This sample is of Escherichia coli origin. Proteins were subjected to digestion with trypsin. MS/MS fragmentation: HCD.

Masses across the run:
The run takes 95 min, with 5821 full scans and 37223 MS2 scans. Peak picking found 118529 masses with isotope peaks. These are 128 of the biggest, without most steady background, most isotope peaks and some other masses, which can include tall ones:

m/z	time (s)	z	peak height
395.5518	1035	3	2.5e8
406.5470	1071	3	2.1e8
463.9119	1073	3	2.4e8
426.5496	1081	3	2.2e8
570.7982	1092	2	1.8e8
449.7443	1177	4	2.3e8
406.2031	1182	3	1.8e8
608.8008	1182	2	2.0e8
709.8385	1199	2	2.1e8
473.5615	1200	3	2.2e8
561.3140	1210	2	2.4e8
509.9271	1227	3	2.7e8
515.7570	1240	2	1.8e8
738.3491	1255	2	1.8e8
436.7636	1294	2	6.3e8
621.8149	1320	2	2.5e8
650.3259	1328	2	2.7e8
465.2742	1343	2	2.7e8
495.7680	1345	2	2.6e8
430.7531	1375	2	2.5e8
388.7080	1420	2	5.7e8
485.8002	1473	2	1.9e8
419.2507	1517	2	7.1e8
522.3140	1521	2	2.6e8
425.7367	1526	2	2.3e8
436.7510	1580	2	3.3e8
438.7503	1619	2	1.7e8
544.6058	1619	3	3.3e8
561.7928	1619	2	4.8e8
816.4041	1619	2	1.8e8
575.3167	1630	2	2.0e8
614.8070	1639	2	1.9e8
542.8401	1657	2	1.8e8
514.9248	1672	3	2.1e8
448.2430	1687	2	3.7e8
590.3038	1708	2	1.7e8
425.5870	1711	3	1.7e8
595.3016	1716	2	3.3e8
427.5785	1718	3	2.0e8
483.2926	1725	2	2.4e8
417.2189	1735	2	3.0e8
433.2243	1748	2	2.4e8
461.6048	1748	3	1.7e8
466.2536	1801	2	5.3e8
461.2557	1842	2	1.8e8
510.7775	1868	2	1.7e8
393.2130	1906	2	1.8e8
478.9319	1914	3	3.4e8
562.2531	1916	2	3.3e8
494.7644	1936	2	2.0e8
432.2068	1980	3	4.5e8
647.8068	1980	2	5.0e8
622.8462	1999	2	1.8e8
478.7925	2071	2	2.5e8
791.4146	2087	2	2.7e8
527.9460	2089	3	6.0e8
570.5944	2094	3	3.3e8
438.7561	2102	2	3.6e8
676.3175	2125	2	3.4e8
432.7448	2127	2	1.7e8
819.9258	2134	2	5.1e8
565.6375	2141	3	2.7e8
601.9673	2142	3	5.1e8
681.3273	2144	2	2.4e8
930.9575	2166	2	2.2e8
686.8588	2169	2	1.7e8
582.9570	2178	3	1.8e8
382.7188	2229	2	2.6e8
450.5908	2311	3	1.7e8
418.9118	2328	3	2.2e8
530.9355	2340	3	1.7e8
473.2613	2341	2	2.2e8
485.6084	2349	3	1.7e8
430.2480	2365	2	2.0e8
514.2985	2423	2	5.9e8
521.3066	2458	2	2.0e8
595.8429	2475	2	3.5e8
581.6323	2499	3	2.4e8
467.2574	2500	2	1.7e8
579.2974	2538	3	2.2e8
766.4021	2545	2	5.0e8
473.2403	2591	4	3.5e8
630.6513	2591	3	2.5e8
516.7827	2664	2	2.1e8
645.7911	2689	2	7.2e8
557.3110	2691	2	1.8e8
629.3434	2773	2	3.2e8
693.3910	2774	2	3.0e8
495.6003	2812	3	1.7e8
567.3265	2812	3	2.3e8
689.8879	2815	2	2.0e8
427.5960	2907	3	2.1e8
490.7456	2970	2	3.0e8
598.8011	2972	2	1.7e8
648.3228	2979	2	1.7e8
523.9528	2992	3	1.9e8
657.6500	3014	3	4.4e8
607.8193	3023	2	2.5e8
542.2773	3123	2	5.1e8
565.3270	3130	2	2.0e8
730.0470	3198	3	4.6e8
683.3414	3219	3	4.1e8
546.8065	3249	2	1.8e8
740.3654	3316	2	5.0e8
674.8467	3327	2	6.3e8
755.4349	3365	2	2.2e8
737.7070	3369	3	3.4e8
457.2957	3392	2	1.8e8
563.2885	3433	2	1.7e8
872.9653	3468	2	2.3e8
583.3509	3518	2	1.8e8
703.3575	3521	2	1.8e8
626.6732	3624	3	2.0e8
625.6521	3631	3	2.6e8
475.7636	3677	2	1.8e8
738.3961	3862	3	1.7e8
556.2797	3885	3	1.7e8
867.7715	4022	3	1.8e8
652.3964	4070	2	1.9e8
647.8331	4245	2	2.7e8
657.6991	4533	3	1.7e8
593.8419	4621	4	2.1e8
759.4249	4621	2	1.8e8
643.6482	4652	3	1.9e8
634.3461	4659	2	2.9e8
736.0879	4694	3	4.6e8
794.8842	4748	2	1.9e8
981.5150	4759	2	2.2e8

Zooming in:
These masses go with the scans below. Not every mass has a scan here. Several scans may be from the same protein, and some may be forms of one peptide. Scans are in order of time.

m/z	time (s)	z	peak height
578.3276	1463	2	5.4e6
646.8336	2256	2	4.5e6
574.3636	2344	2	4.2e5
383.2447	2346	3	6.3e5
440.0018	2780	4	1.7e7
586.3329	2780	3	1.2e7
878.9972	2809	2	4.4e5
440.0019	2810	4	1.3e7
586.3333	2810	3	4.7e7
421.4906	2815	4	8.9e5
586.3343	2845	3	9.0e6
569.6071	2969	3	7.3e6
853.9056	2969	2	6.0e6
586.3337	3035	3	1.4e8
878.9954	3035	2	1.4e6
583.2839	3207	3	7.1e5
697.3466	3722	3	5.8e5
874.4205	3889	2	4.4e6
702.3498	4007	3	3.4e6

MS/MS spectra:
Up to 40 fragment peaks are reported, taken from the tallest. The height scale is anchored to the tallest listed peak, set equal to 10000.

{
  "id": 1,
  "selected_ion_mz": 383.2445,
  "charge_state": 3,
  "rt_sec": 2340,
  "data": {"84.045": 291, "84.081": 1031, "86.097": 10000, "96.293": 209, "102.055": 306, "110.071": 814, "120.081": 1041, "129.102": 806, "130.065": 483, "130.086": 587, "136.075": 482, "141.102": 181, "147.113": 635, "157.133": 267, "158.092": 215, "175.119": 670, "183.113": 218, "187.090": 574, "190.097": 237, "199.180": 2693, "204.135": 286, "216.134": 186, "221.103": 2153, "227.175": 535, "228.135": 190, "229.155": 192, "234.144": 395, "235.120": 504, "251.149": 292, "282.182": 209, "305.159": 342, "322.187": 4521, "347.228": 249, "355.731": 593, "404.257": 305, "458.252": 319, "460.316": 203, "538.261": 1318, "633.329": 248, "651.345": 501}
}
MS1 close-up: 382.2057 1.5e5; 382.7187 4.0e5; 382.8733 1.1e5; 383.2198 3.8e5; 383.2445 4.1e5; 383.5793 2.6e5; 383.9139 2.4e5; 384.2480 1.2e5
Proposed sequence: LINPHIILSK 0.98
From: Ribosome-associated factor Y (yfiA, P0AD51)
Fragment ions: imm. L/I (86.097) | a2+ (199.180) | imm. K-NH3 (84.081) | imm. H (110.071) | y1-H2O+ (129.102) | y1+ (147.113) | y6++ (355.731) | y1-NH3+ (130.086) | b2+ (227.175) | int PH (235.120) | y2+ (234.144) | y7++ (404.257) | int HI (251.149) | y3+ (347.228) | y4+ (460.316) | int IN (228.135) | y2-H2O+ (216.134)

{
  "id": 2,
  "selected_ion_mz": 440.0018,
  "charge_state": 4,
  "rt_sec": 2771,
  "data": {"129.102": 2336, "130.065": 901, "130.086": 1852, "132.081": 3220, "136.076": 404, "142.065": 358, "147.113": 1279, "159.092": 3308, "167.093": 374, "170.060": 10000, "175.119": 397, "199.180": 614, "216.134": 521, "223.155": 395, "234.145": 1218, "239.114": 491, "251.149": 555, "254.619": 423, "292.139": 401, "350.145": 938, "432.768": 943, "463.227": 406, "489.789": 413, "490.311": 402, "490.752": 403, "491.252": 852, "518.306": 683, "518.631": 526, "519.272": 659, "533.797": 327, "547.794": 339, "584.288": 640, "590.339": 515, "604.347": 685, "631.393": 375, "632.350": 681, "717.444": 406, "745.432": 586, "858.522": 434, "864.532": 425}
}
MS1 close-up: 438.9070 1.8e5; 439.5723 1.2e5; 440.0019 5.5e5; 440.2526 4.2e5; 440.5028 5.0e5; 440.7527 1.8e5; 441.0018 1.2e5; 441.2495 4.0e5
Proposed sequence: WQTHLINPH[+57.0215]IILSK 0.35
From: Ribosome-associated factor Y (yfiA, P0AD51), if the peptide is right
Fragment ions: imm. W (159.092) | y1-H2O+ (129.102) | y1-NH3+ (130.086) | y1+ (147.113) | y2+ (234.145) | y7++ (432.768) | int PH[+57.0215]II (518.306) | b9-NH3++ (584.288) | y2-H2O+ (216.134) | y7+ (864.532) | y8++ (489.789) | int PH[+57.0215]IIL (631.393)

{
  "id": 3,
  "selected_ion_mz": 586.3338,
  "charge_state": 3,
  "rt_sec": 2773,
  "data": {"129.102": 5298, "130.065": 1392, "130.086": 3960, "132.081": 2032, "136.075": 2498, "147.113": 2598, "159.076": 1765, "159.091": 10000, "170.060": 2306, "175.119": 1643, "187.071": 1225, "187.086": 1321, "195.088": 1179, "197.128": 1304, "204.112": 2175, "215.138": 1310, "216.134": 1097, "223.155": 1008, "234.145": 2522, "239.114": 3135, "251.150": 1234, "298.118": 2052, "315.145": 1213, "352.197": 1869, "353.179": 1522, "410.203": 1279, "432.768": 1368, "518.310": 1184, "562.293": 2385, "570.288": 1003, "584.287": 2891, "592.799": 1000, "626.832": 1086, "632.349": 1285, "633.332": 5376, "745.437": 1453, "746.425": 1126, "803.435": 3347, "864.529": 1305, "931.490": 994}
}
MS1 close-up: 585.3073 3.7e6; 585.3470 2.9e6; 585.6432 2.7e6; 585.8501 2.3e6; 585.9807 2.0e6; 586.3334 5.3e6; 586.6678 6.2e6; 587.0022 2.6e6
Proposed sequence: WQTHLINPH[+57.0215]IILSK 0.40
From: Ribosome-associated factor Y (yfiA, P0AD51), if the peptide is right
Fragment ions: imm. W (159.091) | y1-H2O+ (129.102) | y1-NH3+ (130.086) | b9-NH3++ (584.287) | y1+ (147.113) | y2+ (234.145) | b2-NH3+ (298.118) | int THL (352.197) | y7++ (432.768) | y7+ (864.529) | b2+ (315.145) | int PH[+57.0215]II (518.310) | y2-H2O+ (216.134) | b9++ (592.799)

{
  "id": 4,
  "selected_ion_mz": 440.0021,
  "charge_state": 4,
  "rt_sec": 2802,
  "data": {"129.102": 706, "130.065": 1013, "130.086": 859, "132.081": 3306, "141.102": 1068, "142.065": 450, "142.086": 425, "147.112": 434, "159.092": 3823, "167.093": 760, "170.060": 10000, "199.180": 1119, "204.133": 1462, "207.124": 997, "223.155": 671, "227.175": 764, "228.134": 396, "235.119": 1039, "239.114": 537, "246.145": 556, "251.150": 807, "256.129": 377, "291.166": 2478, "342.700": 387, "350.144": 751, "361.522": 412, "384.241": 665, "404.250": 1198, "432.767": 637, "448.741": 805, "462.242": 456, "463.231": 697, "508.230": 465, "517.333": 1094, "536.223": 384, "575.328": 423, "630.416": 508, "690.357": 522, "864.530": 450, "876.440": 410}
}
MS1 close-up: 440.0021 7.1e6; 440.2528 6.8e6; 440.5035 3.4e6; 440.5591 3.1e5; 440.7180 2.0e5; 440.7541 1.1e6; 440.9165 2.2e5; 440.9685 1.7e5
Proposed sequence: not identified

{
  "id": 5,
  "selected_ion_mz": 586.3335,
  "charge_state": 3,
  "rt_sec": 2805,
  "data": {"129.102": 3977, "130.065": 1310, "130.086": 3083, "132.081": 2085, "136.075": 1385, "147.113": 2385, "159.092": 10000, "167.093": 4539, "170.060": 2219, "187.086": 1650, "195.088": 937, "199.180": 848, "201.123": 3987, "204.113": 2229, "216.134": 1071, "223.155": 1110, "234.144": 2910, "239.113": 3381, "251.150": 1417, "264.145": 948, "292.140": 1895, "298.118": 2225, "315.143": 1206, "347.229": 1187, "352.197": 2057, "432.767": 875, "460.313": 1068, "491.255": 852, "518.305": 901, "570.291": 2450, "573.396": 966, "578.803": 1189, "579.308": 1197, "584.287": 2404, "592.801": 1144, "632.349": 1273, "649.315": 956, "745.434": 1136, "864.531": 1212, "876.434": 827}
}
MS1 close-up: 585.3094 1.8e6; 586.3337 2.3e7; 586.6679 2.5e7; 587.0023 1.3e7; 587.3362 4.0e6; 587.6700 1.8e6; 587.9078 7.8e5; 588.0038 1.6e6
Compared with scan 1, the neutral mass is about 609.27 Da heavier. The peaks in common include scan 1's y1+, y2+, y3+ and y4+.
Proposed sequence: WQTHLINPH[+57.0215]IILSK 0.75
From: Ribosome-associated factor Y (yfiA, P0AD51), if the peptide is right
Fragment ions: imm. W (159.092) | int LS (201.123) | y1-H2O+ (129.102) | int TH (239.113) | y1-NH3+ (130.086) | y2+ (234.144) | b9-NH3++ (584.287) | y1+ (147.113) | b2-NH3+ (298.118) | int THL (352.197) | int PH[+57.0215] (292.140) | int HL (251.150) | y7+ (864.531) | b2+ (315.143) | y3+ (347.229) | b9++ (592.801) | int HL-CO (223.155) | y2-H2O+ (216.134) | y4+ (460.313) | y5+ (573.396) | int PH[+57.0215]-CO (264.145) | int PH[+57.0215]II (518.305) | y7++ (432.767) | b7-NH3+ (876.434)

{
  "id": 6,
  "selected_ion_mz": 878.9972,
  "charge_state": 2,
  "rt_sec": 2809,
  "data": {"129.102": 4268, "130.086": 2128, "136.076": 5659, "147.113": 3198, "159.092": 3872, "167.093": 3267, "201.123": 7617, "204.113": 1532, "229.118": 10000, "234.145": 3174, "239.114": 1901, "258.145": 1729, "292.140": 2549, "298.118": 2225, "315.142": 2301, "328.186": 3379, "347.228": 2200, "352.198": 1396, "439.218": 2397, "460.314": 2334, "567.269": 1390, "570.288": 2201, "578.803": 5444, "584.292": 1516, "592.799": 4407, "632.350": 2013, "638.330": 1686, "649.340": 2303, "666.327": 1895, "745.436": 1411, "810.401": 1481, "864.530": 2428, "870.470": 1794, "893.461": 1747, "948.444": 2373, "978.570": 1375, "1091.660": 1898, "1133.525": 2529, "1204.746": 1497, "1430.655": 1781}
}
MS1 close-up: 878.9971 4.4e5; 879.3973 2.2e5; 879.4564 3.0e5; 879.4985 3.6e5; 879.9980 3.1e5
Against scan 1, the neutral mass is about 609.27 Da heavier. The peaks in common include that scan's y1+, y2+, y3+ and y4+.
Proposed sequence: WQTHLINPH[+57.0215]IILSK 0.75
From: Ribosome-associated factor Y (yfiA, P0AD51), if the peptide is right
Fragment ions: b9++ (592.799) | y1-H2O+ (129.102) | imm. W (159.092) | y1+ (147.113) | y2+ (234.145) | y7+ (864.530) | y4+ (460.314) | b10++ (649.340) | b2+ (315.142) | b2-NH3+ (298.118) | y3+ (347.228) | y1-NH3+ (130.086) | y9+ (1091.660) | b5+ (666.327) | parent-NH3++ (870.470) | b7+ (893.461) | b9-NH3++ (584.292) | y10+ (1204.746) | int THL (352.198) | y8+ (978.570)

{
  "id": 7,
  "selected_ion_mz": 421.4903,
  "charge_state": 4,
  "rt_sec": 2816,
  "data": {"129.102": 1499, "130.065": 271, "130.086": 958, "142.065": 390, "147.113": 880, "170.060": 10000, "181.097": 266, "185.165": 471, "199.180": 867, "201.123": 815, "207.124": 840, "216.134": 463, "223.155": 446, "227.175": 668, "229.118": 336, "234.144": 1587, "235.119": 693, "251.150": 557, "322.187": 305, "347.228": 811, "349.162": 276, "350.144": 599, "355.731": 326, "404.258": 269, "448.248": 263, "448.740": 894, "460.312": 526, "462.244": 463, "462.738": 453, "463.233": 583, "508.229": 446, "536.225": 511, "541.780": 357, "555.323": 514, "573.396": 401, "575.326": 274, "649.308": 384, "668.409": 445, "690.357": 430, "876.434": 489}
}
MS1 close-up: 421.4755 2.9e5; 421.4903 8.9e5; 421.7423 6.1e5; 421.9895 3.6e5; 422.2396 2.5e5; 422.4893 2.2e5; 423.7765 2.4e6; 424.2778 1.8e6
Proposed sequence: WQ[-17.0265]THLINPHIILSK 0.45; else WQTHLIN[-17.0265]PHIILSK 0.25
The site of the modification is ambiguous.
From: Ribosome-associated factor Y (yfiA, P0AD51), if the peptide is right
Fragment ions for the leading candidate: y2+ (234.144) | y1-H2O+ (129.102) | y1-NH3+ (130.086) | y1+ (147.113) | y3+ (347.228) | int Q[-17.0265]TH (350.144) | int Q[-17.0265]THL (463.233) | y4+ (460.312) | b4+ (536.225) | b7+ (876.434) | y2-H2O+ (216.134) | int INPH (462.244) | a4+ (508.229) | y5+ (573.396) | b5+ (649.308) | y6++ (355.731) | int NPH (349.162) | y7++ (404.258)

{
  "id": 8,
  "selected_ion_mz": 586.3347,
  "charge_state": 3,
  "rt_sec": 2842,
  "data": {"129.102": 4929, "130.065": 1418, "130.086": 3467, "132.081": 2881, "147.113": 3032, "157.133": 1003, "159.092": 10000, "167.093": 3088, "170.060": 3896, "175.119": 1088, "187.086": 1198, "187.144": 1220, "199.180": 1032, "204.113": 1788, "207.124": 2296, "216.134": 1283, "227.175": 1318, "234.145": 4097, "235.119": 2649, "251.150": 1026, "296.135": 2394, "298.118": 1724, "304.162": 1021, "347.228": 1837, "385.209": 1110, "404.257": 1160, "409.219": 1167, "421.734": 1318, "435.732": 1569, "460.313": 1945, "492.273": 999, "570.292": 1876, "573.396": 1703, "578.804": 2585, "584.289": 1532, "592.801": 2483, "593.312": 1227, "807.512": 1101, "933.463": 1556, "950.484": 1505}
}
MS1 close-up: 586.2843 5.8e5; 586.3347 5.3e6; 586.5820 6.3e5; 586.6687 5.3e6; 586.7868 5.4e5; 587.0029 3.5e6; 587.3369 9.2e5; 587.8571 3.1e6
Proposed sequence: WQTH[+57.0215]LINPHIILSK 0.35
From: Ribosome-associated factor Y (yfiA, P0AD51), if the peptide is right
Fragment ions: imm. W (159.092) | y1-H2O+ (129.102) | y2+ (234.145) | y1-NH3+ (130.086) | y1+ (147.113) | int PH (235.119) | b9++ (592.801) | int TH[+57.0215] (296.135) | int PH-CO (207.124) | y4+ (460.313) | y3+ (347.228) | b2-NH3+ (298.118) | y5+ (573.396) | b7-NH3+ (933.463) | b9-NH3++ (584.289) | b7+ (950.484) | int LI (227.175) | y2-H2O+ (216.134) | int TH[+57.0215]L (409.219) | y7++ (404.257) | y7+ (807.512) | int LI-CO (199.180) | int HI (251.150)

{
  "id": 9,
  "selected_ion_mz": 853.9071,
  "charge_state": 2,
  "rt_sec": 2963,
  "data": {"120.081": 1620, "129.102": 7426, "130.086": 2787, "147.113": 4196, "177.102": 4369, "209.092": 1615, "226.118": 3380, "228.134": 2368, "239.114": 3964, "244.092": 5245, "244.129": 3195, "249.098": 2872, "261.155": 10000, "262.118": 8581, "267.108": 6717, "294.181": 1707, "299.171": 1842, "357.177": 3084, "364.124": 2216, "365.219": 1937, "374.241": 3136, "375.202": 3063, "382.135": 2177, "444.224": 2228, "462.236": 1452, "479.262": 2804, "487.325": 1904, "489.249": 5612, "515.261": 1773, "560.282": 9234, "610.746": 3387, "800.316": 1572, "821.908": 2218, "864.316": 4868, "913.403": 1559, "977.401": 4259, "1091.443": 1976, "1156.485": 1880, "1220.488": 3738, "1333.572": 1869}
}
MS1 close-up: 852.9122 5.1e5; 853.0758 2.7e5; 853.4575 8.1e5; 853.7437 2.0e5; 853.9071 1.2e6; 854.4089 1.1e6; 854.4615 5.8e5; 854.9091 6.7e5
Proposed sequence: HEDM[+15.9949]YTAINELINK 0.99
From: Ribosome-associated factor Y (yfiA, P0AD51)
Fragment ions: y2+ (261.155) | y1-H2O+ (129.102) | b2+ (267.108) | int NE (244.092) | b7+ (864.316) | b8+ (977.401) | y1+ (147.113) | a2+ (239.114) | b10+ (1220.488) | b10++ (610.746) | y2-NH3+ (244.129) | y3+ (374.241) | int INE (357.177) | b2-H2O+ (249.098) | y1-NH3+ (130.086) | int IN (228.134) | parent-CH4SO++ (821.908) | b3-H2O+ (364.124) | b3+ (382.135) | b9+ (1091.443) | y4+ (487.325) | b10-CH4SO+ (1156.485) | b11+ (1333.572) | int AIN (299.171) | b7-CH4SO+ (800.316) | b8-CH4SO+ (913.403)

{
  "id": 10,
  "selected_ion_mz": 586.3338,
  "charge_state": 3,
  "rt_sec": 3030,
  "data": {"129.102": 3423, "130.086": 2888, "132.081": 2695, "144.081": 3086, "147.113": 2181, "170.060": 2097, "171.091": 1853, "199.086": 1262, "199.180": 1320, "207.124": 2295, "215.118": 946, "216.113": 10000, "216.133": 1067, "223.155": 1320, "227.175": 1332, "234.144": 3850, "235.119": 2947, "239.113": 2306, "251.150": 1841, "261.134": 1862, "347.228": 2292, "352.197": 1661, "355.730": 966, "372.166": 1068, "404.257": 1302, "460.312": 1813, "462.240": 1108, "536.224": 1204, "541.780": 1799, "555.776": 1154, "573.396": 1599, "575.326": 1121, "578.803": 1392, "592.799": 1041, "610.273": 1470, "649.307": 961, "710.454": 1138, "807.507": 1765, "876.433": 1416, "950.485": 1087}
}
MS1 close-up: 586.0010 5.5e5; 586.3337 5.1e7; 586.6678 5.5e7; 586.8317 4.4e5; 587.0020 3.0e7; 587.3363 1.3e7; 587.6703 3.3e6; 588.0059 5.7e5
Compared with scan 1, this peptide measures about 609.27 Da heavier. The peaks in common include that scan's y1+, y2+, y3+, y4+, y6++ and y7++.
Proposed sequence: [+57.0215]-WQTHLINPHIILSK 0.70
From: Ribosome-associated factor Y (yfiA, P0AD51), if the peptide is right
Fragment ions: a1+ (216.113) | y2+ (234.144) | y1-H2O+ (129.102) | int PH (235.119) | y1-NH3+ (130.086) | int TH (239.113) | int PH-CO (207.124) | y3+ (347.228) | y1+ (147.113) | int HL (251.150) | y4+ (460.312) | y7+ (807.507) | int THL (352.197) | y5+ (573.396) | b4+ (610.273) | int LI (227.175) | int LI-CO (199.180) | int HL-CO (223.155) | y7++ (404.257) | y6+ (710.454) | b7+ (950.485) | b2+ (372.166) | y2-H2O+ (216.133) | b9++ (592.799) | y6++ (355.730)

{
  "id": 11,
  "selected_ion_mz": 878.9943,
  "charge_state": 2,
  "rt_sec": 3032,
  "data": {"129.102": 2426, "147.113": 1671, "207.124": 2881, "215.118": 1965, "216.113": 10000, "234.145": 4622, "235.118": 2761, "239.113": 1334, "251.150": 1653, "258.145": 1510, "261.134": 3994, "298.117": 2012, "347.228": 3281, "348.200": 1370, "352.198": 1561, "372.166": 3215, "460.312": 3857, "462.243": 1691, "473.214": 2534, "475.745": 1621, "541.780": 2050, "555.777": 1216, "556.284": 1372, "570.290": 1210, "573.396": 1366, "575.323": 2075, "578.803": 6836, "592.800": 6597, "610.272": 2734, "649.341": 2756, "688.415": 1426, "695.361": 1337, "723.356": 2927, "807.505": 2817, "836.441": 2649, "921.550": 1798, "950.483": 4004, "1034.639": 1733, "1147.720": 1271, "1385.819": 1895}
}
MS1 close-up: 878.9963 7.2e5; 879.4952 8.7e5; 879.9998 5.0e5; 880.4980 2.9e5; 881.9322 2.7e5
Relative to scan 1, this peptide measures about 609.26 Da heavier. Shared peaks include that scan's y1+, y2+, y3+ and y4+. Shifted by that mass: that scan's b2+ to 836.441 (b6+ here).
Proposed sequence: [+57.0215]-WQTHLINPHIILSK 0.70
From: Ribosome-associated factor Y (yfiA, P0AD51), if the peptide is right
Fragment ions: a1+ (216.113) | b9++ (592.800) | y2+ (234.145) | b7+ (950.483) | y4+ (460.312) | y3+ (347.228) | b2+ (372.166) | b5+ (723.356) | int PH-CO (207.124) | y7+ (807.505) | int PH (235.118) | b10++ (649.341) | b4+ (610.272) | b6+ (836.441) | b3+ (473.214) | y1-H2O+ (129.102) | y12+ (1385.819) | y8+ (921.550) | y9+ (1034.639) | int INPH (462.243) | y1+ (147.113) | int HL (251.150) | b7++ (475.745) | int THL (352.198) | int PHI (348.200) | y5+ (573.396) | a5+ (695.361) | int TH (239.113) | y10+ (1147.720)

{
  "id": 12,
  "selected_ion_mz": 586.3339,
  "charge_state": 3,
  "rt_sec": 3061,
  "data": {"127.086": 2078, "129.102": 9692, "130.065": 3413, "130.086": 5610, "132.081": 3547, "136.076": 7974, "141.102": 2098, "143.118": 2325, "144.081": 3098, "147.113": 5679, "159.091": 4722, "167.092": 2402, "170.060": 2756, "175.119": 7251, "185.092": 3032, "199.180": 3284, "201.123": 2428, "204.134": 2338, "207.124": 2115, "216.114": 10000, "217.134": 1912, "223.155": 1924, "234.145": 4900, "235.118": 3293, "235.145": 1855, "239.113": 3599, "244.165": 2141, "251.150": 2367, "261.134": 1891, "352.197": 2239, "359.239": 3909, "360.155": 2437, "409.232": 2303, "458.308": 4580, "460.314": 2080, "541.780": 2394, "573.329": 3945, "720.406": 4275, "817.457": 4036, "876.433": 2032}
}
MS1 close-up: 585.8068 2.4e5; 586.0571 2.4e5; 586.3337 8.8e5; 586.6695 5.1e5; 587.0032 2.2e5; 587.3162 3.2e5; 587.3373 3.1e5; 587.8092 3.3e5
Proposed sequence: [+57.0215]-WQTHLINPHIILSK 0.20; else WQTHLINPH[+57.0215]IILSK 0.15
The site of the modification is ambiguous.
From: Ribosome-associated factor Y (yfiA, P0AD51), if the peptide is right
Fragment ions for the leading candidate: a1+ (216.114) | y1-H2O+ (129.102) | y1+ (147.113) | y1-NH3+ (130.086) | y2+ (234.145) | imm. W (159.091) | int THL (352.197) | y4+ (460.314)

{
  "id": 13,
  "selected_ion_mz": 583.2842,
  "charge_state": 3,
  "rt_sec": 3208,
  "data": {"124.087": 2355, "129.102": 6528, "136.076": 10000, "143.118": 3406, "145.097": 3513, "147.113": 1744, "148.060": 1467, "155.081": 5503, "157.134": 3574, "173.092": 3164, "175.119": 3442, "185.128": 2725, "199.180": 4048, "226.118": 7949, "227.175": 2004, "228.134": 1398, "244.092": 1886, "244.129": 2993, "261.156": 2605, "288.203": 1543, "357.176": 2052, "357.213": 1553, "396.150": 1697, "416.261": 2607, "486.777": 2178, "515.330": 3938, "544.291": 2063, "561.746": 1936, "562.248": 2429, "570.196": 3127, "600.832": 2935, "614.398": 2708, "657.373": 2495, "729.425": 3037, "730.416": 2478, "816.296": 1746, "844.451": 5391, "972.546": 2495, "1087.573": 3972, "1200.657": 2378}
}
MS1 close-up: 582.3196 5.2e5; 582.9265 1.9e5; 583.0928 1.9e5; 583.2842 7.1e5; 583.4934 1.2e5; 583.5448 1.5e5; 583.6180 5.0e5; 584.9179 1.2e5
Proposed sequence: [+57.0215]-HEDMYTAINELINK 0.35
From: Ribosome-associated factor Y (yfiA, P0AD51), if the peptide is right
Fragment ions: imm. Y (136.076) | y1-H2O+ (129.102) | b4+ (570.196) | y2-NH3+ (244.129) | y2+ (261.156) | y6+ (730.416) | int INE (357.176) | b6-H2O+ (816.296) | y1+ (147.113) | y3-NH3+ (357.213)

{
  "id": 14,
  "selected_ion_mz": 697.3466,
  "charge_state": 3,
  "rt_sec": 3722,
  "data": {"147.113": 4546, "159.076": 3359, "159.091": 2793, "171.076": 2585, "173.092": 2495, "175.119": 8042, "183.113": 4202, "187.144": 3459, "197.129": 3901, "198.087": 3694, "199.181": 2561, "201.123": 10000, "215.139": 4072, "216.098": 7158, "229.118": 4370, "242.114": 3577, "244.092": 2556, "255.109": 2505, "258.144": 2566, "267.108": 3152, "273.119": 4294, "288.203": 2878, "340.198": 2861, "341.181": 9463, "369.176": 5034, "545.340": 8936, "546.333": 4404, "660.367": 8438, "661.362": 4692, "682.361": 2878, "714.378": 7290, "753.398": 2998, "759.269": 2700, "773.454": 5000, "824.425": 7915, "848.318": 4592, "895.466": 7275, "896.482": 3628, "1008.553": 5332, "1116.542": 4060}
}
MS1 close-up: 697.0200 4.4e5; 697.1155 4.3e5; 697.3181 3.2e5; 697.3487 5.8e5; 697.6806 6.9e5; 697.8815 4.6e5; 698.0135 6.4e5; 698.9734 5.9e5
Proposed sequence: HEDMYTAINELIN[+0.9840]KLER 0.90
From: Ribosome-associated factor Y (yfiA, P0AD51)
Fragment ions: y4+ (545.340) | y5+ (660.367) | y1+ (175.119) | y6+ (773.454) | b7+ (848.318) | b2+ (267.108) | b6-H2O+ (759.269)

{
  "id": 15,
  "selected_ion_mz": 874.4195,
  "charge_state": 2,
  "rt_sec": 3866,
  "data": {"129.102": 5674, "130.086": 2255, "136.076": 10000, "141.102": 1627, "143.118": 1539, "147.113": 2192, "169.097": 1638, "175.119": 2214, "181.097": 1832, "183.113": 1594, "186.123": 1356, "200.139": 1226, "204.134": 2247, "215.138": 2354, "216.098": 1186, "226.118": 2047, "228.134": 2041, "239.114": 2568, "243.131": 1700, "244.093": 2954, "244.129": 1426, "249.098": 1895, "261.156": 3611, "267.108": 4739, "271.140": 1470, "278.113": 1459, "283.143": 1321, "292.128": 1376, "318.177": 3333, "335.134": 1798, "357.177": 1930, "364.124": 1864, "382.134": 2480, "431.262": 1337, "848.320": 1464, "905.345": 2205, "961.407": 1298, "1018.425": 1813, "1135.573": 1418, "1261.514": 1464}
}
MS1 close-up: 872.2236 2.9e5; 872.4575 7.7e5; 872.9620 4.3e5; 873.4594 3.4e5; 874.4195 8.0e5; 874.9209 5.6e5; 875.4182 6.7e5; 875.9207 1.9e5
Proposed sequence: HEDMYTAINE[+57.0215]LINK 0.35; else HEDM[+57.0215]YTAINELINK 0.35
The site of the modification is ambiguous.
From: Ribosome-associated factor Y (yfiA, P0AD51), if the peptide is right
Fragment ions for the leading candidate: imm. Y (136.076) | y1-H2O+ (129.102) | b2+ (267.108) | y2+ (261.156) | a2+ (239.114) | b3+ (382.134) | y1-NH3+ (130.086) | y1+ (147.113) | int IN (228.134) | b2-H2O+ (249.098) | b3-H2O+ (364.124) | b7+ (848.320) | b10+ (1261.514) | y2-NH3+ (244.129) | b8+ (961.407) | int IN-CO (200.139)

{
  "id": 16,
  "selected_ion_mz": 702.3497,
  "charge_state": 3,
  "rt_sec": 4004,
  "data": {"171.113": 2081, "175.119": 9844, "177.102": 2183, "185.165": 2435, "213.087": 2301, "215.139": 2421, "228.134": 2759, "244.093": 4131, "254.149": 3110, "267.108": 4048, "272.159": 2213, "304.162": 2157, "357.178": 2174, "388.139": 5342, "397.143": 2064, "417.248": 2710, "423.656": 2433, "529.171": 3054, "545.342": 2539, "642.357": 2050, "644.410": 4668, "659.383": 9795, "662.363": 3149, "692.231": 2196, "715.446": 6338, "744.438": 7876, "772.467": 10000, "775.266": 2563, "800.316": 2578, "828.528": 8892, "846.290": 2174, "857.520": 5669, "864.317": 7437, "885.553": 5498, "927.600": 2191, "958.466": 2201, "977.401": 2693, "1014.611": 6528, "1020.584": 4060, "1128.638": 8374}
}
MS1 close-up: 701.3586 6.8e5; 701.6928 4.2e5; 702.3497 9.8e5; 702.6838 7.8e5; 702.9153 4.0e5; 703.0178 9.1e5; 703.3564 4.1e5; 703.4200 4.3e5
Relative to scan 9, this peptide measures about 398.23 Da heavier. Recurring here: that scan's b2+, b7+ and b8+. Shifted by that mass: that scan's y1+ to 545.342 (y4+ here), y2+ to 659.383 (y5+ here), y3+ to 772.467 (y6+ here), y4+ to 885.553 (y7+ here).
Proposed sequence: HEDM[+15.9949]YTAINELINKLER 0.99
From: Ribosome-associated factor Y (yfiA, P0AD51)
Fragment ions: y6+ (772.467) | y1+ (175.119) | y5+ (659.383) | y9+ (1128.638) | b7+ (864.317) | y7+ (885.553) | b6-H2O++ (388.139) | int NE (244.093) | b2+ (267.108) | b4+ (529.171) | int IN (228.134) | y3+ (417.248) | b8+ (977.401) | b7-CH4SO+ (800.316) | b6-H2O+ (775.266) | y4+ (545.342) | b7-H2O++ (423.656) | b5+ (692.231) | int INE (357.178) | y2+ (304.162) | b6++ (397.143) | y5-NH3+ (642.357)

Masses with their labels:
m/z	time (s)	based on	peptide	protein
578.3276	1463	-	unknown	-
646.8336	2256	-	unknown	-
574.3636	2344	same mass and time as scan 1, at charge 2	LINPHIILSK	yfiA
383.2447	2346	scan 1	LINPHIILSK	yfiA
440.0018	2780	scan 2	WQTHLINPH[+57.0215]IILSK (only a guess)	yfiA, if the peptide is right
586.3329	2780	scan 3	WQTHLINPH[+57.0215]IILSK (only a guess)	yfiA, if the peptide is right
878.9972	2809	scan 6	WQTHLINPH[+57.0215]IILSK (uncertain)	yfiA, if the peptide is right
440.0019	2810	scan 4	unknown	-
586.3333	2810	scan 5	WQTHLINPH[+57.0215]IILSK (uncertain)	yfiA, if the peptide is right
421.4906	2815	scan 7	WQ[-17.0265]THLINPHIILSK (only a guess)	yfiA, if the peptide is right
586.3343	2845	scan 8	WQTH[+57.0215]LINPHIILSK (only a guess)	yfiA, if the peptide is right
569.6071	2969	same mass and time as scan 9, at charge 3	HEDM[+15.9949]YTAINELINK	yfiA
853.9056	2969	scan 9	HEDM[+15.9949]YTAINELINK	yfiA
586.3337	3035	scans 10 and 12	[+57.0215]-WQTHLINPHIILSK (uncertain)	yfiA, if the peptide is right
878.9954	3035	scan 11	[+57.0215]-WQTHLINPHIILSK (uncertain)	yfiA, if the peptide is right
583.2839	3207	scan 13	[+57.0215]-HEDMYTAINELINK (only a guess)	yfiA, if the peptide is right
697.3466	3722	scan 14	HEDMYTAINELIN[+0.9840]KLER	yfiA
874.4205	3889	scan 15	HEDMYTAINE[+57.0215]LINK (only a guess)	yfiA, if the peptide is right
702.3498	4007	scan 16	HEDM[+15.9949]YTAINELINKLER	yfiA

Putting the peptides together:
- Scans 1, 9, 14 and 16: 3 peptides of Ribosome-associated factor Y (yfiA, P0AD51). These scans cover residues 34-43 and 67-83 of its 113 residues. Scans 2, 3, 5, 6, 7, 8, 10, 11, 12, 13 and 15 may belong here too.